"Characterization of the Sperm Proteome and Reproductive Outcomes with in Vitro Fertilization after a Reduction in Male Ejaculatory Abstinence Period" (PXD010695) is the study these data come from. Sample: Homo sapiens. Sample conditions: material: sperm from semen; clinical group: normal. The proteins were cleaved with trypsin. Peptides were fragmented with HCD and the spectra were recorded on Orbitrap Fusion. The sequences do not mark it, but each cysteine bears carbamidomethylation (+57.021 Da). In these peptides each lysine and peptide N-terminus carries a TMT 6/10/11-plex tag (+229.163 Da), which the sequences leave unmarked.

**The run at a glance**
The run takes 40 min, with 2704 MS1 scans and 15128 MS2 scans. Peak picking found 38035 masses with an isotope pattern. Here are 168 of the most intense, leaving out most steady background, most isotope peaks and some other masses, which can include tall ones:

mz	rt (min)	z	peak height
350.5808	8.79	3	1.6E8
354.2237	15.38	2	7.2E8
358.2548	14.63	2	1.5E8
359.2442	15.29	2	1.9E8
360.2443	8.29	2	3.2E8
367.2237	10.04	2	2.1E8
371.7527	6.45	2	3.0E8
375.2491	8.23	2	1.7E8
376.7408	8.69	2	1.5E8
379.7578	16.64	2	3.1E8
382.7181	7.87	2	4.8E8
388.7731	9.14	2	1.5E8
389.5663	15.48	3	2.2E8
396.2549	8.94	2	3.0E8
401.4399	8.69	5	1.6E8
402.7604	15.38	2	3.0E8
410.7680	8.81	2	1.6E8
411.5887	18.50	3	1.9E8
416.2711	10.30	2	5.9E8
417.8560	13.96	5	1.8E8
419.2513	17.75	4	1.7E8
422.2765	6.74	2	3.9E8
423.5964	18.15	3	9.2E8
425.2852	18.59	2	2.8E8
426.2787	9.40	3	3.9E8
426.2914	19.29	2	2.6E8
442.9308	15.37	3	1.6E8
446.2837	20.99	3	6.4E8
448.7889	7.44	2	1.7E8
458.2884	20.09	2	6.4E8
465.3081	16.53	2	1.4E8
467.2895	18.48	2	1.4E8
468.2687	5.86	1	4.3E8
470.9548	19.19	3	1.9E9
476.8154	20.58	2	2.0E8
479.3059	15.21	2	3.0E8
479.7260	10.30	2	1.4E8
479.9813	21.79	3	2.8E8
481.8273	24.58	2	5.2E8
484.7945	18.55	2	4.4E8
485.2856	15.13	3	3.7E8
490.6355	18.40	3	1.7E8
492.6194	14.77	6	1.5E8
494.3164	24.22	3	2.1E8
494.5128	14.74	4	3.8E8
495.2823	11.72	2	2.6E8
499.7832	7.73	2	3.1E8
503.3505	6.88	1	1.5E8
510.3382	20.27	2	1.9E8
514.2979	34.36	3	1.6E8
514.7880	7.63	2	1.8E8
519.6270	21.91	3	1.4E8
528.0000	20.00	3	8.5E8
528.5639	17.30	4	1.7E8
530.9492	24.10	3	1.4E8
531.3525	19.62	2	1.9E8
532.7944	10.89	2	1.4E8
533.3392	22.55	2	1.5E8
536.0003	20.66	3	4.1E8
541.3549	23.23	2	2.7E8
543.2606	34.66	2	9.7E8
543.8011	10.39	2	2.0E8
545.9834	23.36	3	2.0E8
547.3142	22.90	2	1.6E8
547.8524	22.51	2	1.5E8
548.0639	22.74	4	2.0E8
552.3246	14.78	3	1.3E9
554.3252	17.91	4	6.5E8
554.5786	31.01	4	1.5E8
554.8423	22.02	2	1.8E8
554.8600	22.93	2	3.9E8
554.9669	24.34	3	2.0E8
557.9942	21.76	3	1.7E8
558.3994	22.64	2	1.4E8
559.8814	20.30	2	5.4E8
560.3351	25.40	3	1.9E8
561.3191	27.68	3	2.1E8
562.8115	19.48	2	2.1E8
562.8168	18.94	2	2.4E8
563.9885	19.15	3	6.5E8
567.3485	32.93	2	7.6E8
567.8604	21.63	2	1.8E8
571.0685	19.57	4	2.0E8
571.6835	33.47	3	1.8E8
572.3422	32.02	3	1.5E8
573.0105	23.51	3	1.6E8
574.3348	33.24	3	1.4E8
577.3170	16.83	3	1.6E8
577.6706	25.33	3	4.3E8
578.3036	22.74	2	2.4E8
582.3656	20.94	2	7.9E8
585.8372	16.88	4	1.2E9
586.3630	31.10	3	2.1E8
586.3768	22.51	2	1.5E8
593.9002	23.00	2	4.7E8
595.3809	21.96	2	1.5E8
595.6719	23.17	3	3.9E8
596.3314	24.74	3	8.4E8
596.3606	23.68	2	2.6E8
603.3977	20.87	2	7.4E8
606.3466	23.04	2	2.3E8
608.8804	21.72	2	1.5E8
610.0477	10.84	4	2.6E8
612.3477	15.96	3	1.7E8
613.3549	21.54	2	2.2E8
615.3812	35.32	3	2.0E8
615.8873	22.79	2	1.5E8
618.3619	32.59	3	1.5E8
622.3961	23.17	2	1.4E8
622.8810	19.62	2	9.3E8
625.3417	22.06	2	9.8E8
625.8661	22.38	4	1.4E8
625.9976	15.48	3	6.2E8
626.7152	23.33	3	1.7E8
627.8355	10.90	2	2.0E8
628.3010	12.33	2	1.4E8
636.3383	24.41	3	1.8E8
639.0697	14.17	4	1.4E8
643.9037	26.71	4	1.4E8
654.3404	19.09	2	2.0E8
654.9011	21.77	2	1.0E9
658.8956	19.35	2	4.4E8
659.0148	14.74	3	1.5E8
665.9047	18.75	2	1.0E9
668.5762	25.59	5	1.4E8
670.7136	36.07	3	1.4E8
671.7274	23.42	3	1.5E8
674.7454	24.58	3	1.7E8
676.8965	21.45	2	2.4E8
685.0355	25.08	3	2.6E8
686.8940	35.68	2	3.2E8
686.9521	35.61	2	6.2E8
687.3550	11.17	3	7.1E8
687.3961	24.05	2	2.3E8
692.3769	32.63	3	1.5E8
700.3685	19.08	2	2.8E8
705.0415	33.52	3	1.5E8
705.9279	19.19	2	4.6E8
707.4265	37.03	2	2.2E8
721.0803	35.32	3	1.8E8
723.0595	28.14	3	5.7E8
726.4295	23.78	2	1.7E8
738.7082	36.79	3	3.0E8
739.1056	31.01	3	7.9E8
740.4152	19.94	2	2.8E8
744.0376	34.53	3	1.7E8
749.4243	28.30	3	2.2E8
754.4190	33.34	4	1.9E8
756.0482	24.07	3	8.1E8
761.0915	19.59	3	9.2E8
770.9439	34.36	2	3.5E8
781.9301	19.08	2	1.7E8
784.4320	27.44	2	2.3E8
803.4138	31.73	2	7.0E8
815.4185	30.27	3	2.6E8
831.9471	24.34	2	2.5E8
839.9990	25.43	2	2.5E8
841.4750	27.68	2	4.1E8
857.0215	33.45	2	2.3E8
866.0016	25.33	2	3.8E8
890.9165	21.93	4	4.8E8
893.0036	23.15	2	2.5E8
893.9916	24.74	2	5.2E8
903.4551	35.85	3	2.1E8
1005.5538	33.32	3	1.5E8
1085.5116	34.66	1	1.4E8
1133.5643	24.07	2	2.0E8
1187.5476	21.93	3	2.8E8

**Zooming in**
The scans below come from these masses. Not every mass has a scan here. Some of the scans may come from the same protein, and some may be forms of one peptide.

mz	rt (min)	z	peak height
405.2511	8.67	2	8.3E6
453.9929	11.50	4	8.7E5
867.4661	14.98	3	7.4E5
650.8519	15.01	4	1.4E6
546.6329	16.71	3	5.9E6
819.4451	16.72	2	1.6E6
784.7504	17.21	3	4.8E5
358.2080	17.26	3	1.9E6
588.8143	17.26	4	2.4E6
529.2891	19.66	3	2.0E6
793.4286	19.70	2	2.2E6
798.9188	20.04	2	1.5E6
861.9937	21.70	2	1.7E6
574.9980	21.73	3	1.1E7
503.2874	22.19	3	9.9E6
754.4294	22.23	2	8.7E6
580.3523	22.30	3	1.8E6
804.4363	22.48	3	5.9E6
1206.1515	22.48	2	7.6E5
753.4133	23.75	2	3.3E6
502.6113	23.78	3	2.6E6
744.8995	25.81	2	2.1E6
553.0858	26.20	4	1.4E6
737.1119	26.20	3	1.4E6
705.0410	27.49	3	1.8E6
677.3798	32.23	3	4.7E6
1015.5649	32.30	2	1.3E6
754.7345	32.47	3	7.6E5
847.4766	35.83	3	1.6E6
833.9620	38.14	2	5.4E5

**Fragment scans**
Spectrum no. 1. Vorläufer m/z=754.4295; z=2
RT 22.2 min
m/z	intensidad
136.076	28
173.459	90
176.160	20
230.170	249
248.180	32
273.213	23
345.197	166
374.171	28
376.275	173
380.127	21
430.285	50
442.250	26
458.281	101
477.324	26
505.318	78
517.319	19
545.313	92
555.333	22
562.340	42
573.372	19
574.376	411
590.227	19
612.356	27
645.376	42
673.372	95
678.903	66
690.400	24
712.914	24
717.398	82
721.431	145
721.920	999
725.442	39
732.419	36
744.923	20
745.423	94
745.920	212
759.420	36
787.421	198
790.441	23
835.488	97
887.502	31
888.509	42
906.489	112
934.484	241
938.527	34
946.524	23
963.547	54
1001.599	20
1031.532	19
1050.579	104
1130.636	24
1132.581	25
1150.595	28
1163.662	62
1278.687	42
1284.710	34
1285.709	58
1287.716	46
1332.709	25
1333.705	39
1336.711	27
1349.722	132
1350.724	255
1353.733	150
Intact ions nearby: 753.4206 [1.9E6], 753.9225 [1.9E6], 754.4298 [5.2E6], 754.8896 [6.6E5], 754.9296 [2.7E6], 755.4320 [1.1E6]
Rank 1: DLSQNFPTK
Confidence: very strong, 99%
Source protein: UDP-glucose:glycoprotein glucosyltransferase 1 (UGGT1, Q9NYU2)
Ion assignments:
y1 376.28
y2 477.32
y3 574.38
y5 835.49
y6 963.55
y7 1050.58
y8 1163.66
b1 345.20
b2 458.28
b3 545.31
b4 673.37
b5 787.42
b6 934.48
b7 1031.53
b8 1132.58
y6-NH3 946.52
a2 430.29
a3 517.32
a4 645.38
a5 759.42
a6 906.49
precursor-H2O++ 745.42
precursor-NH3++ 745.92
cleaved tag 230.17

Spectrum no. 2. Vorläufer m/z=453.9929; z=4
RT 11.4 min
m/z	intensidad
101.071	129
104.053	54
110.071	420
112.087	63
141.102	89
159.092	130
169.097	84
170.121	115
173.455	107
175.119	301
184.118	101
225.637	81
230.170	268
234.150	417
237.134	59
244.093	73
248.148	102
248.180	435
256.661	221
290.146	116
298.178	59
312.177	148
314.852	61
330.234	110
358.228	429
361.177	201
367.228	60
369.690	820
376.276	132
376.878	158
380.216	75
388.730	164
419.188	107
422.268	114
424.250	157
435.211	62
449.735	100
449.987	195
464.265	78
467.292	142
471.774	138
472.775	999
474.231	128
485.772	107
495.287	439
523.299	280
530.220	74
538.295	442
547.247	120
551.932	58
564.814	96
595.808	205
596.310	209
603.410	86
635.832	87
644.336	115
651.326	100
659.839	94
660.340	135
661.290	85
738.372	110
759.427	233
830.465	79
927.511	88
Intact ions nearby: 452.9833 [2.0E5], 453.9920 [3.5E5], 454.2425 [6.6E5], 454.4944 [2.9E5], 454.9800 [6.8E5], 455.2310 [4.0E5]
Rank 1: unknown

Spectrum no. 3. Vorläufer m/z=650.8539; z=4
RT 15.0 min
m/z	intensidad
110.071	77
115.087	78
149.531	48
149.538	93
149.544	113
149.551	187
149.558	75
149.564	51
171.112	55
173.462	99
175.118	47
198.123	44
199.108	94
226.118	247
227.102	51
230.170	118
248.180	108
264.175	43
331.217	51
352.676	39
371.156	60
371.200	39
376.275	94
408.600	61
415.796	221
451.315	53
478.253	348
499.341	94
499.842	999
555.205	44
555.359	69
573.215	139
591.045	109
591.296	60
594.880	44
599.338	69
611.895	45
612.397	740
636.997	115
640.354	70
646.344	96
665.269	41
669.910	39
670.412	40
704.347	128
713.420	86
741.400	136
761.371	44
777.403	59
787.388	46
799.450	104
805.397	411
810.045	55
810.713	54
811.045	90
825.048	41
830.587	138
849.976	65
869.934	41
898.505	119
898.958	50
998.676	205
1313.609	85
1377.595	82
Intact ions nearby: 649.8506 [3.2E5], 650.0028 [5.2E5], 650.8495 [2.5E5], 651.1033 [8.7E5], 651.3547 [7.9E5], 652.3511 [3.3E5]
Rank 1: TM[Oxidation]PETPTGDSDPQPAPKK
Confidence: very strong, 99%
Source protein: Sperm protein associated with the nucleus on the X chromosome B1 (SPANXB1, Q9NS25)
Ion assignments:
y1 376.28
y3 830.59
y3++ 415.80
y4++ 451.32
y5 998.68
y5++ 499.84
y7++ 612.40
y7+++ 408.60
y8++ 669.91
y9++ 713.42
y11++ 799.45
y12++ 849.98
y13++ 898.51
y13+++ 599.34
b1 331.22
b2 478.25
b4 704.35
b5 805.40
b11 1377.60
y6-NH3++ 555.36
b4-CH4SO 640.35
b5-CH4SO 741.40
b5-H2O 787.39
b11-CH4SO 1313.61
a5 777.40
precursor-H2O++++ 646.34
TP-CO internal 171.11
PQ-CO internal 198.12
TP internal 199.11
PQ internal 226.12
PE internal 227.10
PTGD internal 371.16
PTGDSD internal 573.22
cleaved tag 230.17
y8++ isotope 670.41

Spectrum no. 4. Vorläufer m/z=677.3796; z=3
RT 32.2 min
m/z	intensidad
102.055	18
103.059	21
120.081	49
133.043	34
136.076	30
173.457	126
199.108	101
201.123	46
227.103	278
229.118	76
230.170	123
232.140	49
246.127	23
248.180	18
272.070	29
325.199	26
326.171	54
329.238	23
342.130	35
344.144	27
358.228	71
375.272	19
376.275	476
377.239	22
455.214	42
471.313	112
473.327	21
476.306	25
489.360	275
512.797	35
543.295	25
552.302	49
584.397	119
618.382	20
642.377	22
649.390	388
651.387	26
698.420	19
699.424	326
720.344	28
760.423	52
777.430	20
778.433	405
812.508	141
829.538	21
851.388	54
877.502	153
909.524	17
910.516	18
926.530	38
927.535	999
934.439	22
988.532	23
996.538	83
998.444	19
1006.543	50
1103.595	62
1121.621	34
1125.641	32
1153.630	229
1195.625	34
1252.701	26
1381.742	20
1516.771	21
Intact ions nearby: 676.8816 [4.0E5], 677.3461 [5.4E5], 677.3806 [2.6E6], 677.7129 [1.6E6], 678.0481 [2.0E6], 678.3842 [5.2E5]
Rank 1: QLLDLDPEVECLK
Confidence: very strong, 99%
Source protein: Golgi phosphoprotein 3 (GOLPH3, Q9H4A6)
Ion assignments:
y1 376.28
y2 489.36
y3 649.39
y3++ 325.20
y4 778.43
y5 877.50
y6 1006.54
y7 1103.60
y7++ 552.30
b1 358.23
b2 471.31
b3 584.40
b4 699.42
b5 812.51
b6 927.54
b8 1153.63
b9 1252.70
b10 1381.74
y4-H2O 760.42
y6-H2O 988.53
y7-H2O++ 543.30
b6-H2O 909.52
b6-NH3 910.52
a8 1125.64
PE-CO internal 199.11
LD-CO internal 201.12
PE internal 227.10
LD internal 229.12
LDP internal 326.17
DPE internal 342.13
DLD internal 344.14
LDPE internal 455.21
immonium E 102.06
immonium C(cam) 133.04
cleaved tag 230.17

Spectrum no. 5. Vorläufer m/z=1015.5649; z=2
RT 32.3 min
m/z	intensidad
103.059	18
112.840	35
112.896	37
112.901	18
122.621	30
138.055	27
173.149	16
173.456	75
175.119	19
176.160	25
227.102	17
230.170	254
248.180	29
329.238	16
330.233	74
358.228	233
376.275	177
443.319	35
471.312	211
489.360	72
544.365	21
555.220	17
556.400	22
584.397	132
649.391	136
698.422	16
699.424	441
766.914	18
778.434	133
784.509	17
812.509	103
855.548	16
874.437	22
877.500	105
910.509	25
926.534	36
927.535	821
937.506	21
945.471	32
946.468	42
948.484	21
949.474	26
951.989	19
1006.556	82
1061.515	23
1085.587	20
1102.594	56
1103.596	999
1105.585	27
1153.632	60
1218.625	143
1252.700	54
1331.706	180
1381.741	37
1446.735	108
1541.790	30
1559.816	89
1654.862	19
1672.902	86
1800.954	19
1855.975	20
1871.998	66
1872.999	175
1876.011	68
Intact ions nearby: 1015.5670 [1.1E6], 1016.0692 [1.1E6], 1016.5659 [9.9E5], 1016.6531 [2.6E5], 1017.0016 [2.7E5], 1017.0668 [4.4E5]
The same neutral mass as scan 4, in a different charge state and at about the same time. Shared peaks include scan 4's b9, b10, y1, y2, y3, y4, y5 and y7.
Rank 1: QLLDLDPEVECLK
Confidence: very strong, 99%
Source protein: Golgi phosphoprotein 3 (GOLPH3, Q9H4A6)
Ion assignments:
y1 376.28
y2 489.36
y3 649.39
y4 778.43
y5 877.50
y7 1103.60
y8 1218.63
y9 1331.71
y10 1446.74
y11 1559.82
y12 1672.90
b1 358.23
b2 471.31
b3 584.40
b4 699.42
b5 812.51
b6 927.54
b8 1153.63
b9 1252.70
b10 1381.74
b12 1654.86
y7-H2O 1085.59
b6-NH3 910.51
a1 330.23
a2 443.32
a3 556.40
a5 784.51
PE internal 227.10
cleaved tag 230.17

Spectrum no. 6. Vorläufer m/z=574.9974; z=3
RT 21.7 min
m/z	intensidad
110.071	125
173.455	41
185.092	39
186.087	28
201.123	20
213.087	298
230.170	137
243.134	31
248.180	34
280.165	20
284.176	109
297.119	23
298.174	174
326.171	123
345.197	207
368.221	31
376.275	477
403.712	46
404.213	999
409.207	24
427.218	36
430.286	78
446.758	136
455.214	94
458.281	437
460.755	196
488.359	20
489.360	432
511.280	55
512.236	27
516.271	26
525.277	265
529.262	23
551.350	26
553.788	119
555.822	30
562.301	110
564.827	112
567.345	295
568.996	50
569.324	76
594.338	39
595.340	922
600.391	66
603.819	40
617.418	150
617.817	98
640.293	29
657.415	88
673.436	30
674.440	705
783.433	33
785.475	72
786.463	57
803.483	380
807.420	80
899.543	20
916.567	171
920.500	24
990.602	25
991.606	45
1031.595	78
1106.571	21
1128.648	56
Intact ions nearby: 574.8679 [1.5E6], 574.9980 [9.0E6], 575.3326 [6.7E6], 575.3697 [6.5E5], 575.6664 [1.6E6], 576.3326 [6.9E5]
Rank 1: DLHPDLEGQLK
Confidence: very strong, 99%
Source protein: UDP-glucose:glycoprotein glucosyltransferase 1 (UGGT1, Q9NYU2)
Ion assignments:
y1 376.28
y2 489.36
y3 617.42
y4 674.44
y5 803.48
y6 916.57
y7 1031.60
y8 1128.65
y8++ 564.83
b1 345.20
b2 458.28
b3 595.34
b3++ 298.17
b5 807.42
b5++ 404.21
b6 920.50
b6++ 460.76
b7++ 525.28
b8 1106.57
b8++ 553.79
b9++ 617.82
y3-NH3 600.39
y4-NH3 657.42
y5-H2O 785.48
y5-NH3 786.46
y6-NH3 899.54
y8-H2O++ 555.82
b7-H2O++ 516.27
a2 430.29
a3 567.35
precursor-H2O+++ 569.00
precursor-NH3+++ 569.32
PD-CO internal 185.09
GQ internal 186.09
PD internal 213.09
LE internal 243.13
PDL internal 326.17
PDLE internal 455.21
PDLEG internal 512.24
PDLEGQ internal 640.29
immonium H 110.07
cleaved tag 230.17

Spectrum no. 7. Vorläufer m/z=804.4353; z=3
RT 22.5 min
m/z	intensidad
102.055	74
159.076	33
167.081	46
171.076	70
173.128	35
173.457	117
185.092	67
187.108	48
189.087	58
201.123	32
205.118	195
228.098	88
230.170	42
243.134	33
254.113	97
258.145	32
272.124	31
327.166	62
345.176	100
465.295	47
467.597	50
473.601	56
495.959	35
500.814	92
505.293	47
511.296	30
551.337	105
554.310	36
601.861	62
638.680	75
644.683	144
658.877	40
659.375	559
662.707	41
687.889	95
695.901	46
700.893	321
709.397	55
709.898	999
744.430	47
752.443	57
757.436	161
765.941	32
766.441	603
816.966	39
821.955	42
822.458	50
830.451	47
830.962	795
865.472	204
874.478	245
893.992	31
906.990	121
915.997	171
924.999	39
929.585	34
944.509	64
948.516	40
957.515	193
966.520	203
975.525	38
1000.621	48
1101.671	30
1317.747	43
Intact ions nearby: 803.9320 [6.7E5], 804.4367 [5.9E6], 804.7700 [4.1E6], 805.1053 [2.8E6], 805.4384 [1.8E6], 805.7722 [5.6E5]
Rank 1: KENVATTDTLESTTVGTSV
Confidence: very strong, 99%
Source protein: Lysine--tRNA ligase (KARS1, Q15046)
Ion assignments:
y2 205.12
b4 929.59
b4++ 465.30
b5 1000.62
b5++ 500.81
b6 1101.67
b6++ 551.34
b7++ 601.86
b8 1317.75
b8++ 659.38
b9++ 709.90
b10++ 766.44
b11++ 830.96
b12++ 874.48
b13++ 925.00
b14++ 975.53
y2-H2O 187.11
y4-H2O 345.18
b9-H2O++ 700.89
b10-H2O++ 757.44
b11-H2O++ 821.96
b12-H2O++ 865.47
b13-H2O++ 916.00
b14-H2O++ 966.52
GT internal 159.08
ST-H2O internal 171.08
TV-CO internal 173.13
ST internal 189.09
TV internal 201.12
LE internal 243.13
TVG internal 258.15
immonium E 102.06
cleaved tag 230.17
b11-H2O++ isotope 822.46

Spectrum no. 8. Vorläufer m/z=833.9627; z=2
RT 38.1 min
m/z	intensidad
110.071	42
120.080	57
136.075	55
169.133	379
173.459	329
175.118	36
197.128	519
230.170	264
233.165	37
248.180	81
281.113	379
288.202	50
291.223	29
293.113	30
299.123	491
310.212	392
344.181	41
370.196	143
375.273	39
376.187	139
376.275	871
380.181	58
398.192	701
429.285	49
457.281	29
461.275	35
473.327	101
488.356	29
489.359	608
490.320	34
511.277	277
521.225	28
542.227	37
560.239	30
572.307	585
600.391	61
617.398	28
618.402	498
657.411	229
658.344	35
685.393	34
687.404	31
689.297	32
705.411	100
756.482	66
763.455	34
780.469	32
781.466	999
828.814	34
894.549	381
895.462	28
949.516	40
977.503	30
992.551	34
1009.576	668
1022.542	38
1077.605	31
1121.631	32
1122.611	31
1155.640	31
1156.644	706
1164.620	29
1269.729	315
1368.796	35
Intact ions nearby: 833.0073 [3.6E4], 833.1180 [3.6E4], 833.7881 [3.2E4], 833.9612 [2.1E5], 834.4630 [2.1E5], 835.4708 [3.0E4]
Rank 1: no peptide assigned

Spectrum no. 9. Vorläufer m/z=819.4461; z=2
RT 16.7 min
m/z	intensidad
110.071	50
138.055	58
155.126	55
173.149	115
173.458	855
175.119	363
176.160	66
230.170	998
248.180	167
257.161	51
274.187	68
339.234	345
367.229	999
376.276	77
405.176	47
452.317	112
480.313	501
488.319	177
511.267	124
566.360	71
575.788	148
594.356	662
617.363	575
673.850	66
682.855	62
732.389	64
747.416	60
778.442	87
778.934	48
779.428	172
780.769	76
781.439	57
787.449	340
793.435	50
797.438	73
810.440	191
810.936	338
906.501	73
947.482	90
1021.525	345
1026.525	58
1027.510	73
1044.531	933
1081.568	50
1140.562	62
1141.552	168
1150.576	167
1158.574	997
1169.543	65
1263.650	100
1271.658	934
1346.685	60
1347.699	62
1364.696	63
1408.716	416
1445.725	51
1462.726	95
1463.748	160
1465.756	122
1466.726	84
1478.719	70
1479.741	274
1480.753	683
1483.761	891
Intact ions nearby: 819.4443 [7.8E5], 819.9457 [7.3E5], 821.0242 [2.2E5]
Rank 1: HINPSQDELTVR
Confidence: very strong, 99%
Source protein: Adhesion G-protein coupled receptor G2 (ADGRG2, Q8IZP9)
Ion assignments:
y1 175.12
y2 274.19
y4 488.32
y5 617.36
y6 732.39
y8 947.48
y9 1044.53
y10 1158.57
y11 1271.66
b1 367.23
b2 480.31
b3 594.36
b5 778.44
b6 906.50
b7 1021.53
b7++ 511.27
b8 1150.58
b8++ 575.79
b9 1263.65
b10 1364.70
b10++ 682.86
y2-NH3 257.16
y9-H2O 1026.53
y9-NH3 1027.51
y10-H2O 1140.56
y10-NH3 1141.55
b10-H2O 1346.69
b10-H2O++ 673.85
a1 339.23
a2 452.32
a3 566.36
precursor-H2O++ 810.44
precursor-NH3++ 810.94
immonium H 110.07
cleaved tag 230.17
b10-H2O isotope 1347.70

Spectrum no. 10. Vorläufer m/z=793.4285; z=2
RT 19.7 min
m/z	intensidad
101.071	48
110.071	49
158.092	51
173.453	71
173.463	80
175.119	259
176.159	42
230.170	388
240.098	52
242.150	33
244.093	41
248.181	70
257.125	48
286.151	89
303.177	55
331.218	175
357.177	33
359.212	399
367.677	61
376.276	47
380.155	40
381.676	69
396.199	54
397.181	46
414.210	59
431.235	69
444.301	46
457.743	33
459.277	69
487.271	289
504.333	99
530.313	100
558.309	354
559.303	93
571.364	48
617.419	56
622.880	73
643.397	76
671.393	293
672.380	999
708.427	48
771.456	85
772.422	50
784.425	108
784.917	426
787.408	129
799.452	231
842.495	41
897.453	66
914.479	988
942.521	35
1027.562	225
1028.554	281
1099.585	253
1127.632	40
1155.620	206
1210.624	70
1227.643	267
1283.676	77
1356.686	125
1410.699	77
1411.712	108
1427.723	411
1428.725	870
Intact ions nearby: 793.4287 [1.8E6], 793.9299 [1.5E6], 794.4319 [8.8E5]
Rank 1: EQALQDLQQQR
Confidence: very strong, 99%
Source protein: Early endosome antigen 1 (EEA1, Q15075)
Ion assignments:
y1 175.12
y2 303.18
y3 431.24
y5 672.38
y6 787.41
y8 1028.55
y9 1099.59
y10 1227.64
b1 359.21
b2 487.27
b3 558.31
b4 671.39
b5 799.45
b6 914.48
b7 1027.56
b8 1155.62
b9 1283.68
y1-NH3 158.09
y2-NH3 286.15
y3-NH3 414.21
y10-NH3 1210.62
b6-NH3 897.45
a1 331.22
a2 459.28
a3 530.31
a4 643.40
a5 771.46
a8 1127.63
precursor-H2O++ 784.43
precursor-NH3++ 784.92
LQ internal 242.15
QD internal 244.09
QQ internal 257.13
LQD internal 357.18
immonium Q 101.07
cleaved tag 230.17

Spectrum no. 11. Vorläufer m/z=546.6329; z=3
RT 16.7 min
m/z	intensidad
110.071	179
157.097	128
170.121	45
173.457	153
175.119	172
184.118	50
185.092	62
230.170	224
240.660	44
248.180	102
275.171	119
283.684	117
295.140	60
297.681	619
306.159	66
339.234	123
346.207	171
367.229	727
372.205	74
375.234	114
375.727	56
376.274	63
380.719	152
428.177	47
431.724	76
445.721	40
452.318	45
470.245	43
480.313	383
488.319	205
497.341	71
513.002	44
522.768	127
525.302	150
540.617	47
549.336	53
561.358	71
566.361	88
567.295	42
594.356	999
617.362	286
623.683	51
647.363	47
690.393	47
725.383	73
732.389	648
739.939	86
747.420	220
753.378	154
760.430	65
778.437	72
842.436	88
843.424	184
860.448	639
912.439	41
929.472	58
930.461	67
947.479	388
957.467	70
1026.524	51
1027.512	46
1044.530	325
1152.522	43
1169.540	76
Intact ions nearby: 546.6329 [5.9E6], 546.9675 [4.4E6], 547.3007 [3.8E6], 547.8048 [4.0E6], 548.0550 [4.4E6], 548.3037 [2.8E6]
The same neutral mass as scan 9, at another charge and at about the same time. Recurring here: scan 9's b3, b5, y1, y4, y5, y6, y8 and y9.
Rank 1: HINPSQDELTVR
Confidence: very strong, 99%
Source protein: Adhesion G-protein coupled receptor G2 (ADGRG2, Q8IZP9)
Ion assignments:
y1 175.12
y3 375.23
y4 488.32
y5 617.36
y6 732.39
y7 860.45
y8 947.48
y9 1044.53
y9++ 522.77
b1 367.23
b1++ 184.12
b2 480.31
b2++ 240.66
b3 594.36
b3++ 297.68
b4++ 346.21
b5 778.44
y7-H2O 842.44
y7-NH3 843.42
y8-H2O 929.47
y8-NH3 930.46
y9-H2O 1026.52
y9-NH3 1027.51
b5-H2O 760.43
b5-H2O++ 380.72
a1 339.23
a2 452.32
a3 566.36
PS-CO internal 157.10
PS internal 185.09
PSQD internal 428.18
immonium H 110.07
cleaved tag 230.17

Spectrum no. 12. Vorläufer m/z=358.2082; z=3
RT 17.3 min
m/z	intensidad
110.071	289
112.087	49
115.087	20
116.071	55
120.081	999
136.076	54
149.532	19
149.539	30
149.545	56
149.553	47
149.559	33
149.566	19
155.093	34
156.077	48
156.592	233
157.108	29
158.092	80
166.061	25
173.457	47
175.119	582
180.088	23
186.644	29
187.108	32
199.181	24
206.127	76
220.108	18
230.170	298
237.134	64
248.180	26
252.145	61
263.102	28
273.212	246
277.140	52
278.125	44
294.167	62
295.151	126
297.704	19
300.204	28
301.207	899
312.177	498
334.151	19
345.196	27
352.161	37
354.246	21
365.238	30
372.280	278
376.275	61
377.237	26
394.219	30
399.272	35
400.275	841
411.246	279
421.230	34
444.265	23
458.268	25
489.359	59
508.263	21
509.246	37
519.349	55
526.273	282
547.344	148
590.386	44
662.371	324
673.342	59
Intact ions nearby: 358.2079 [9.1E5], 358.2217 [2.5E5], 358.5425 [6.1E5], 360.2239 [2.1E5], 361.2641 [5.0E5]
Rank 1: AVFDVHR
Confidence: very strong, 99%
Source protein: Succinyl-CoA:3-ketoacid coenzyme A transferase 2, mitochondrial (OXCT2, Q9BYC2)
Ion assignments:
y1 175.12
y2 312.18
y2++ 156.59
y3 411.25
y3++ 206.13
y4 526.27
y5 673.34
b1 301.21
b2 400.28
b3 547.34
b4 662.37
y1-H2O 157.11
y1-NH3 158.09
y2-H2O 294.17
y2-NH3 295.15
y3-NH3 394.22
y4-H2O 508.26
y4-NH3 509.25
a1 273.21
a2 372.28
a3 519.35
VH internal 237.13
FD internal 263.10
DVH internal 352.16
immonium H 110.07
immonium R-NH3 112.09
immonium F 120.08
cleaved tag 230.17

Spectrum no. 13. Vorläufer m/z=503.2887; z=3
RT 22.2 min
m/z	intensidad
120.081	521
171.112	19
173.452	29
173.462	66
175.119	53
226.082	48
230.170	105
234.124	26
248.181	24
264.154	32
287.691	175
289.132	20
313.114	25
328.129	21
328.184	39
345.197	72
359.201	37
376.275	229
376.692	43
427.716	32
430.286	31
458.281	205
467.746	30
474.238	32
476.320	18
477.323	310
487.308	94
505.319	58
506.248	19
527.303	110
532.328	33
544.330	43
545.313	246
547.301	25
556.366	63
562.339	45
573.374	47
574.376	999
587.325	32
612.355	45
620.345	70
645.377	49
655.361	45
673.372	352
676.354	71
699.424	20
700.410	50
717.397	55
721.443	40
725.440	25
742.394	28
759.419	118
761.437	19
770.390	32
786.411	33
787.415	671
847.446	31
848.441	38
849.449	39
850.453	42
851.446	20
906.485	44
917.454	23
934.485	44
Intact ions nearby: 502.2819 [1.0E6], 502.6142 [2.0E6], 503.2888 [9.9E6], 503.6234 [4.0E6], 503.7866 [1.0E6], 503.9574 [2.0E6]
The same neutral mass as scan 1, at another charge and at about the same time. Recurring here: that scan's b2, b3, b4, b5, b6, y1, y2 and y3.
Rank 1: DLSQNFPTK
Confidence: very strong, 99%
Source protein: UDP-glucose:glycoprotein glucosyltransferase 1 (UGGT1, Q9NYU2)
Ion assignments:
y1 376.28
y2 477.32
y3 574.38
y3++ 287.69
y4 721.44
b1 345.20
b2 458.28
b3 545.31
b4 673.37
b5 787.42
b6 934.49
y3-H2O 556.37
b3-H2O 527.30
b4-H2O 655.36
b5-NH3 770.39
b6-NH3 917.45
a2 430.29
a4 645.38
a5 759.42
a6 906.49
immonium F 120.08
cleaved tag 230.17

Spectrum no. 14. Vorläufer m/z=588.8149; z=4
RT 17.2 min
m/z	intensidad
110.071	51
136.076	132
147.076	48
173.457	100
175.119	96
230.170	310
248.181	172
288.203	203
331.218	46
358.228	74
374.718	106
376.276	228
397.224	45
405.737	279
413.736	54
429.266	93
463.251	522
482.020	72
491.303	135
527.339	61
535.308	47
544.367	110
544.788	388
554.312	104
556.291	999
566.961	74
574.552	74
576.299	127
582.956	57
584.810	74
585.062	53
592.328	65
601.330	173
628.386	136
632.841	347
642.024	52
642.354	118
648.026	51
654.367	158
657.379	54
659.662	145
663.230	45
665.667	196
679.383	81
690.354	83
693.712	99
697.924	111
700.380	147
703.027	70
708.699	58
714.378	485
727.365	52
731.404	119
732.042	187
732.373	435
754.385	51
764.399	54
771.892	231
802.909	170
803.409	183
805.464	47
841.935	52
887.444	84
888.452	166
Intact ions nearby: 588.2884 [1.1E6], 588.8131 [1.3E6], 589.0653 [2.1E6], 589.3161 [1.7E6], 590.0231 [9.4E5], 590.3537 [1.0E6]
Rank 1: QAYRPQDLPEDRYDK
Confidence: very strong, 99%
Source protein: Stabilizer of axonemal microtubules 5 (SAXO5, Q8NA69)
Ion assignments:
y1 376.28
y2 491.30
y3 654.37
y4++ 405.74
y5++ 463.25
y7++ 576.30
y8++ 632.84
y9++ 690.35
y10++ 754.39
y11++ 802.91
b1 358.23
b2 429.27
b3 592.33
b4++ 374.72
b7++ 544.79
b8++ 601.33
b10++ 714.38
b11++ 771.89
b12+++ 566.96
b14+++ 659.66
y4-NH3++ 397.22
b4-NH3 731.40
immonium Y 136.08
cleaved tag 230.17
y11++ isotope 803.41

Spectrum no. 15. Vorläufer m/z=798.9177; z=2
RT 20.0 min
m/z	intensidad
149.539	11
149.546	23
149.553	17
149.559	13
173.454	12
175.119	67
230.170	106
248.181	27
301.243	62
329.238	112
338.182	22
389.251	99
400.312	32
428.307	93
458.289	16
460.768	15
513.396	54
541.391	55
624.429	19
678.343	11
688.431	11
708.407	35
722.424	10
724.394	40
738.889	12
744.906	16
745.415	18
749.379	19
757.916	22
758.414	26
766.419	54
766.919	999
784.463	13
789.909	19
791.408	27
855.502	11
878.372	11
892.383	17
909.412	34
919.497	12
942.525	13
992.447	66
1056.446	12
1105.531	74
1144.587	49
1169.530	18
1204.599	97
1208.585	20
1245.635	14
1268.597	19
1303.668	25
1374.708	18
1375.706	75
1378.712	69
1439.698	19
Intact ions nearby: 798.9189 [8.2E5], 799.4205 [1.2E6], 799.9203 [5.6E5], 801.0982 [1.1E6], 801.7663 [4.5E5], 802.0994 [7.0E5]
Rank 1: VVIM[Oxidation]CASSDTIR
Confidence: very strong, 99%
Source protein: Atrial natriuretic peptide receptor 3 (NPR3, P17342)
Ion assignments:
y1 175.12
y3 389.25
y6 678.34
y7 749.38
y8 909.41
y9 1056.45
y10 1169.53
y11 1268.60
b1 329.24
b2 428.31
b3 541.39
b4 688.43
b6 919.50
b9 1208.59
y8-NH3 892.38
y9-CH4SO 992.45
y10-CH4SO 1105.53
y11-CH4SO 1204.60
b4-CH4SO 624.43
b5-CH4SO 784.46
b6-CH4SO 855.50
b7-CH4SO 942.53
b9-CH4SO 1144.59
b10-CH4SO 1245.64
a1 301.24
a2 400.31
a3 513.40
precursor-CH4SO++ 766.92
precursor-H2O++ 789.91
cleaved tag 230.17

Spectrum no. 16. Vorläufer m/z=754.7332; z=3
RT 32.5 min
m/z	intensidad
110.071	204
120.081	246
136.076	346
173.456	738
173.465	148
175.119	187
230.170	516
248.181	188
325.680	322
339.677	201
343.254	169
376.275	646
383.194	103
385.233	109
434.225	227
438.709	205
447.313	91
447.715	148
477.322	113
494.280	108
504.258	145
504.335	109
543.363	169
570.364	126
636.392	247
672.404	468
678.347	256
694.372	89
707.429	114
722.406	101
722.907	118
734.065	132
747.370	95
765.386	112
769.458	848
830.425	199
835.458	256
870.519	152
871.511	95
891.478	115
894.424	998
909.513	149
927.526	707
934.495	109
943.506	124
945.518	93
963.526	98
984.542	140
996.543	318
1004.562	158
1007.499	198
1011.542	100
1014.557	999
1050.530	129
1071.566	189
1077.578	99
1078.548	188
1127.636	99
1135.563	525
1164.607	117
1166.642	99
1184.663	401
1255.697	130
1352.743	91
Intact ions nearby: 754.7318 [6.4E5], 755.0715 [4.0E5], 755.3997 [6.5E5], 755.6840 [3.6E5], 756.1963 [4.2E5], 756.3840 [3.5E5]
Rank 1: GM[Oxidation]PFSELAGLSGTPEGLVVR
Confidence: strong, 90%
Source protein: Superkiller complex protein 2 (SKIC2, Q15477)
Ion assignments:
y1 175.12
y5 543.36
y6 672.40
y7 769.46
y7++ 385.23
y8 870.52
y9 927.53
y10 1014.56
y11 1127.64
y12 1184.66
y13 1255.70
b2 434.23
b4 678.35
b5 765.39
b6 894.42
b7 1007.50
b8 1078.55
b9 1135.56
y9-H2O 909.51
y10-H2O 996.54
y12-H2O 1166.64
b5-H2O 747.37
b6-CH4SO 830.43
b7-CH4SO 943.51
b9-CH4SO 1071.57
immonium F 120.08
cleaved tag 230.17

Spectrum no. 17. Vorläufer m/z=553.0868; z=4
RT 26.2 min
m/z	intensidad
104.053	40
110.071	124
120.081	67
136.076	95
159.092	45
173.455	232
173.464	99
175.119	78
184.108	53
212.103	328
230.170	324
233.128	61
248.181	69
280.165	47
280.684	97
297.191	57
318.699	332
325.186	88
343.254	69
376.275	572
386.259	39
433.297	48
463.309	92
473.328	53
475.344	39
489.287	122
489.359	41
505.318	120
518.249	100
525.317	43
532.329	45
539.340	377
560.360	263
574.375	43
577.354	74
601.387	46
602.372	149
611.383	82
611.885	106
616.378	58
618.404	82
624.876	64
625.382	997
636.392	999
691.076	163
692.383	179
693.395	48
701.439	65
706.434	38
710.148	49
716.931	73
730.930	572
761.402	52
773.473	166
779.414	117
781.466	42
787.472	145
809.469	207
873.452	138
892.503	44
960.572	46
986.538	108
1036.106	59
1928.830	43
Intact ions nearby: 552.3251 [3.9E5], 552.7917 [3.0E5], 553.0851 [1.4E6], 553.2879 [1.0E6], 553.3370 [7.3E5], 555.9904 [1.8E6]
Rank 1: IYADSLKPNIPYK
Confidence: very strong, 99%
Source protein: Afadin (AFDN, P55196)
Ion assignments:
y1 376.28
y2 539.34
y3 636.39
y3++ 318.70
y6 960.57
b1 343.25
b3 577.35
b4 692.38
b5 779.41
b6 892.50
b7++ 625.38
b9++ 730.93
b10++ 787.47
b5-H2O 761.40
b7-H2O++ 616.38
PN-CO internal 184.11
PN internal 212.10
PNI internal 325.19
immonium Y 136.08
cleaved tag 230.17

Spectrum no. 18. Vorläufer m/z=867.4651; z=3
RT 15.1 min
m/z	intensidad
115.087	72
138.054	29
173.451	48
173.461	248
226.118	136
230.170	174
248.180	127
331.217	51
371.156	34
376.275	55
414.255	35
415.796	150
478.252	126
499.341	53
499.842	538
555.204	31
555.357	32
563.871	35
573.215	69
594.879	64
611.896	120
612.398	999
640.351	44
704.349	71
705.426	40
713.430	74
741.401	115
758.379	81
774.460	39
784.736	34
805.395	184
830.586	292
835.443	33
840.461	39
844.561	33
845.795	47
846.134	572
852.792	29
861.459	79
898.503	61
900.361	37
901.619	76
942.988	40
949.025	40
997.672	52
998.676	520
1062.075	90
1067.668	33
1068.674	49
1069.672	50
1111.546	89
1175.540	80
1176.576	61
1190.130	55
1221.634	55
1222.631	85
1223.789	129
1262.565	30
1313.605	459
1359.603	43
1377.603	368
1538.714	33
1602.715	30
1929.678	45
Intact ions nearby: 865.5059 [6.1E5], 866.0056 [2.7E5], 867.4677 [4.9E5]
Same neutral mass as scan 3, in a different charge state and at about the same time. Recurring here: scan 3's y1, y3, y3++, y5, y5++, y7++, y9++ and y13++.
Rank 1: TM[Oxidation]PETPTGDSDPQPAPKK
Confidence: very strong, 99%
Source protein: Sperm protein associated with the nucleus on the X chromosome B1 (SPANXB1, Q9NS25)
Ion assignments:
y1 376.28
y3 830.59
y3++ 415.80
y4 901.62
y5 998.68
y5++ 499.84
y6++ 563.87
y7 1223.79
y7++ 612.40
y9++ 713.43
y13++ 898.50
y14++ 949.03
y16++ 1062.08
b1 331.22
b2 478.25
b4 704.35
b5 805.40
b9 1175.54
b10 1262.57
b11 1377.60
b13 1602.72
y6-NH3++ 555.36
b2-CH4SO 414.26
b4-CH4SO 640.35
b5-CH4SO 741.40
b9-CH4SO 1111.55
b11-CH4SO 1313.61
b11-H2O 1359.60
b13-CH4SO 1538.71
precursor-CH4SO+++ 846.13
precursor-H2O+++ 861.46
PQ internal 226.12
PTGD internal 371.16
PTGDSD internal 573.22
cleaved tag 230.17

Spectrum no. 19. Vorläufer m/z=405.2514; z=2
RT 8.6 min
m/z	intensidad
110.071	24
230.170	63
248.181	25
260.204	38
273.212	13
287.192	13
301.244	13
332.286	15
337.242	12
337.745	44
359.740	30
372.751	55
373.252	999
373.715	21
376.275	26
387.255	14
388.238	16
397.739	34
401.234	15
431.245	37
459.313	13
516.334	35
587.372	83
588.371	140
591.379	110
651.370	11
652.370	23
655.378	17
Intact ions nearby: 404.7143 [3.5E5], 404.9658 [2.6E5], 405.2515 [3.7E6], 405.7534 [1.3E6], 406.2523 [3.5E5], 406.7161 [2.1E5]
Rank 1: not identified

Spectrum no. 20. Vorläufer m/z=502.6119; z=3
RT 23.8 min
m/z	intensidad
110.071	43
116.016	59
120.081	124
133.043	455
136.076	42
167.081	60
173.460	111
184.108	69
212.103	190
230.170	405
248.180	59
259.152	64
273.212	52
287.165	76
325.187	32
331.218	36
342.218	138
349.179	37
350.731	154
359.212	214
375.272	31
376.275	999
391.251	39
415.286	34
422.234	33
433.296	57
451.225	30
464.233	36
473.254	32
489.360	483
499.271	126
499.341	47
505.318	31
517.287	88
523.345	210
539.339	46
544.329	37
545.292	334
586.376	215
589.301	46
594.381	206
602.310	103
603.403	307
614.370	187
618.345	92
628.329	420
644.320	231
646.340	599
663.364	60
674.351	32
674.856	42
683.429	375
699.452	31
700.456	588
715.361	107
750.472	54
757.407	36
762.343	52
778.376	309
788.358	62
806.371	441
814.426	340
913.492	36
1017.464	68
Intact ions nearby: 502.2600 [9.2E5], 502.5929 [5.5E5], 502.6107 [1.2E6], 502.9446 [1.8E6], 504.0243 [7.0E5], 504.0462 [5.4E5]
Rank 1: EWTCPNLK
Confidence: very strong, 99%
Source protein: Constitutive coactivator of PPAR-gamma-like protein 1 (FAM120A, Q9NZB2) (or a close relative)
Ion assignments:
y1 376.28
y2 489.36
y3 603.40
y4 700.46
y4++ 350.73
b1 359.21
b2 545.29
b3 646.34
b4 806.37
b6 1017.46
y3-NH3 586.38
y4-NH3 683.43
y4-NH3++ 342.22
y5-NH3++ 422.23
b3-H2O 628.33
b4-H2O 788.36
a1 331.22
a3 618.35
a4 778.38
PN-CO internal 184.11
PN internal 212.10
PNL internal 325.19
immonium C(cam) 133.04
cleaved tag 230.17

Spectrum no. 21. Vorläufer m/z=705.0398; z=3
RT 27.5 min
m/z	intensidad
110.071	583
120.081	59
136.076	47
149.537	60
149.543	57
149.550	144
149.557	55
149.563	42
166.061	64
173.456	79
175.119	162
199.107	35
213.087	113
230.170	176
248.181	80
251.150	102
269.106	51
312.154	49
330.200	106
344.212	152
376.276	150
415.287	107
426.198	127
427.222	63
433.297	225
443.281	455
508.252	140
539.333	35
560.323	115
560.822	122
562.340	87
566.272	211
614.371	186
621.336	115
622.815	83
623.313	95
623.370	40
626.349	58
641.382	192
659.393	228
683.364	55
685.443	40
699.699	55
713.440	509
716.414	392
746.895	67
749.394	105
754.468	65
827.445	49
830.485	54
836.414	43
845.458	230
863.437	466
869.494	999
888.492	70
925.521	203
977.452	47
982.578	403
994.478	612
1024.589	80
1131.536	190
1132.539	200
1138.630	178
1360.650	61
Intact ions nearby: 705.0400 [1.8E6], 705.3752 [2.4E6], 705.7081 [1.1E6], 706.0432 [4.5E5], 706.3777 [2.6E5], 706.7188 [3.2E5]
Rank 1: NVPTIDIHMNQIGFER
Confidence: very strong, 99%
Source protein: Procollagen-lysine,2-oxoglutarate 5-dioxygenase 1 (PLOD1, Q02809)
Ion assignments:
y1 175.12
y4 508.25
y5 621.34
y6 749.39
y7 863.44
y8 994.48
y9 1131.54
y9++ 566.27
y10++ 622.82
b1 344.21
b2 443.28
b4 641.38
b5 754.47
b6 869.49
b7 982.58
b8++ 560.32
b11++ 746.90
y8-NH3 977.45
b4-H2O 623.37
a2 415.29
PT internal 199.11
IH internal 251.15
HM internal 269.11
PTID internal 427.22
immonium H 110.07
immonium F 120.08
cleaved tag 230.17
b8++ isotope 560.82
y10++ isotope 623.31
y9 isotope 1132.54

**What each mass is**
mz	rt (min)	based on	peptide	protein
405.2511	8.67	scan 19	unassigned	-
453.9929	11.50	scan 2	unassigned	-
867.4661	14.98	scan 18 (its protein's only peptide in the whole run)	TM[Oxidation]PETPTGDSDPQPAPKK	SPANXB1 (rests on one peptide)
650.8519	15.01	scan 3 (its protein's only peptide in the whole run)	TM[Oxidation]PETPTGDSDPQPAPKK	SPANXB1 (rests on one peptide)
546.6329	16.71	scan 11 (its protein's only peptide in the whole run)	HINPSQDELTVR	ADGRG2 (rests on one peptide)
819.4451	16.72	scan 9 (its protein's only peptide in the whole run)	HINPSQDELTVR	ADGRG2 (rests on one peptide)
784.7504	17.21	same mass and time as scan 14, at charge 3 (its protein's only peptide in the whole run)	QAYRPQDLPEDRYDK	SAXO5 (rests on one peptide)
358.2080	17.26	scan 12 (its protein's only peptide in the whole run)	AVFDVHR	OXCT2 (rests on one peptide)
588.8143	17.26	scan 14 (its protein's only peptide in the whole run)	QAYRPQDLPEDRYDK	SAXO5 (rests on one peptide)
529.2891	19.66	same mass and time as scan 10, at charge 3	EQALQDLQQQR	EEA1
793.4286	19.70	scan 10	EQALQDLQQQR	EEA1
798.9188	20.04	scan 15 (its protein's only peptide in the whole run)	VVIM[Oxidation]CASSDTIR	NPR3 (rests on one peptide)
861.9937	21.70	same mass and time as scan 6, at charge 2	DLHPDLEGQLK	UGGT1
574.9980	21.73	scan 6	DLHPDLEGQLK	UGGT1
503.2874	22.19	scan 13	DLSQNFPTK	UGGT1
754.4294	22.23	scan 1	DLSQNFPTK	UGGT1
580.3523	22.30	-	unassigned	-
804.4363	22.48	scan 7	KENVATTDTLESTTVGTSV	KARS1
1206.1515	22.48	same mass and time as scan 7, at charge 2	KENVATTDTLESTTVGTSV	KARS1
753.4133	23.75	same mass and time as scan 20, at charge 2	EWTCPNLK	FAM120A (or a close relative)
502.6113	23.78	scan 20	EWTCPNLK	FAM120A (or a close relative)
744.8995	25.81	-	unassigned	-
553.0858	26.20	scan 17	IYADSLKPNIPYK	AFDN
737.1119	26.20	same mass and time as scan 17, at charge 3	IYADSLKPNIPYK	AFDN
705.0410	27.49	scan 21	NVPTIDIHMNQIGFER	PLOD1
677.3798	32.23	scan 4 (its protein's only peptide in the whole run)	QLLDLDPEVECLK	GOLPH3 (rests on one peptide)
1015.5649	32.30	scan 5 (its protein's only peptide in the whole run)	QLLDLDPEVECLK	GOLPH3 (rests on one peptide)
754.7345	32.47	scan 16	GM[Oxidation]PFSELAGLSGTPEGLVVR	SKIC2
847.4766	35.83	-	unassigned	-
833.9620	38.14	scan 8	unassigned	-

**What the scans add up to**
- Scans 1, 6 and 13: 2 peptides of UDP-glucose:glycoprotein glucosyltransferase 1 (UGGT1, Q9NYU2). These scans cover residues 292-302 and 348-356 of its 1555 residues.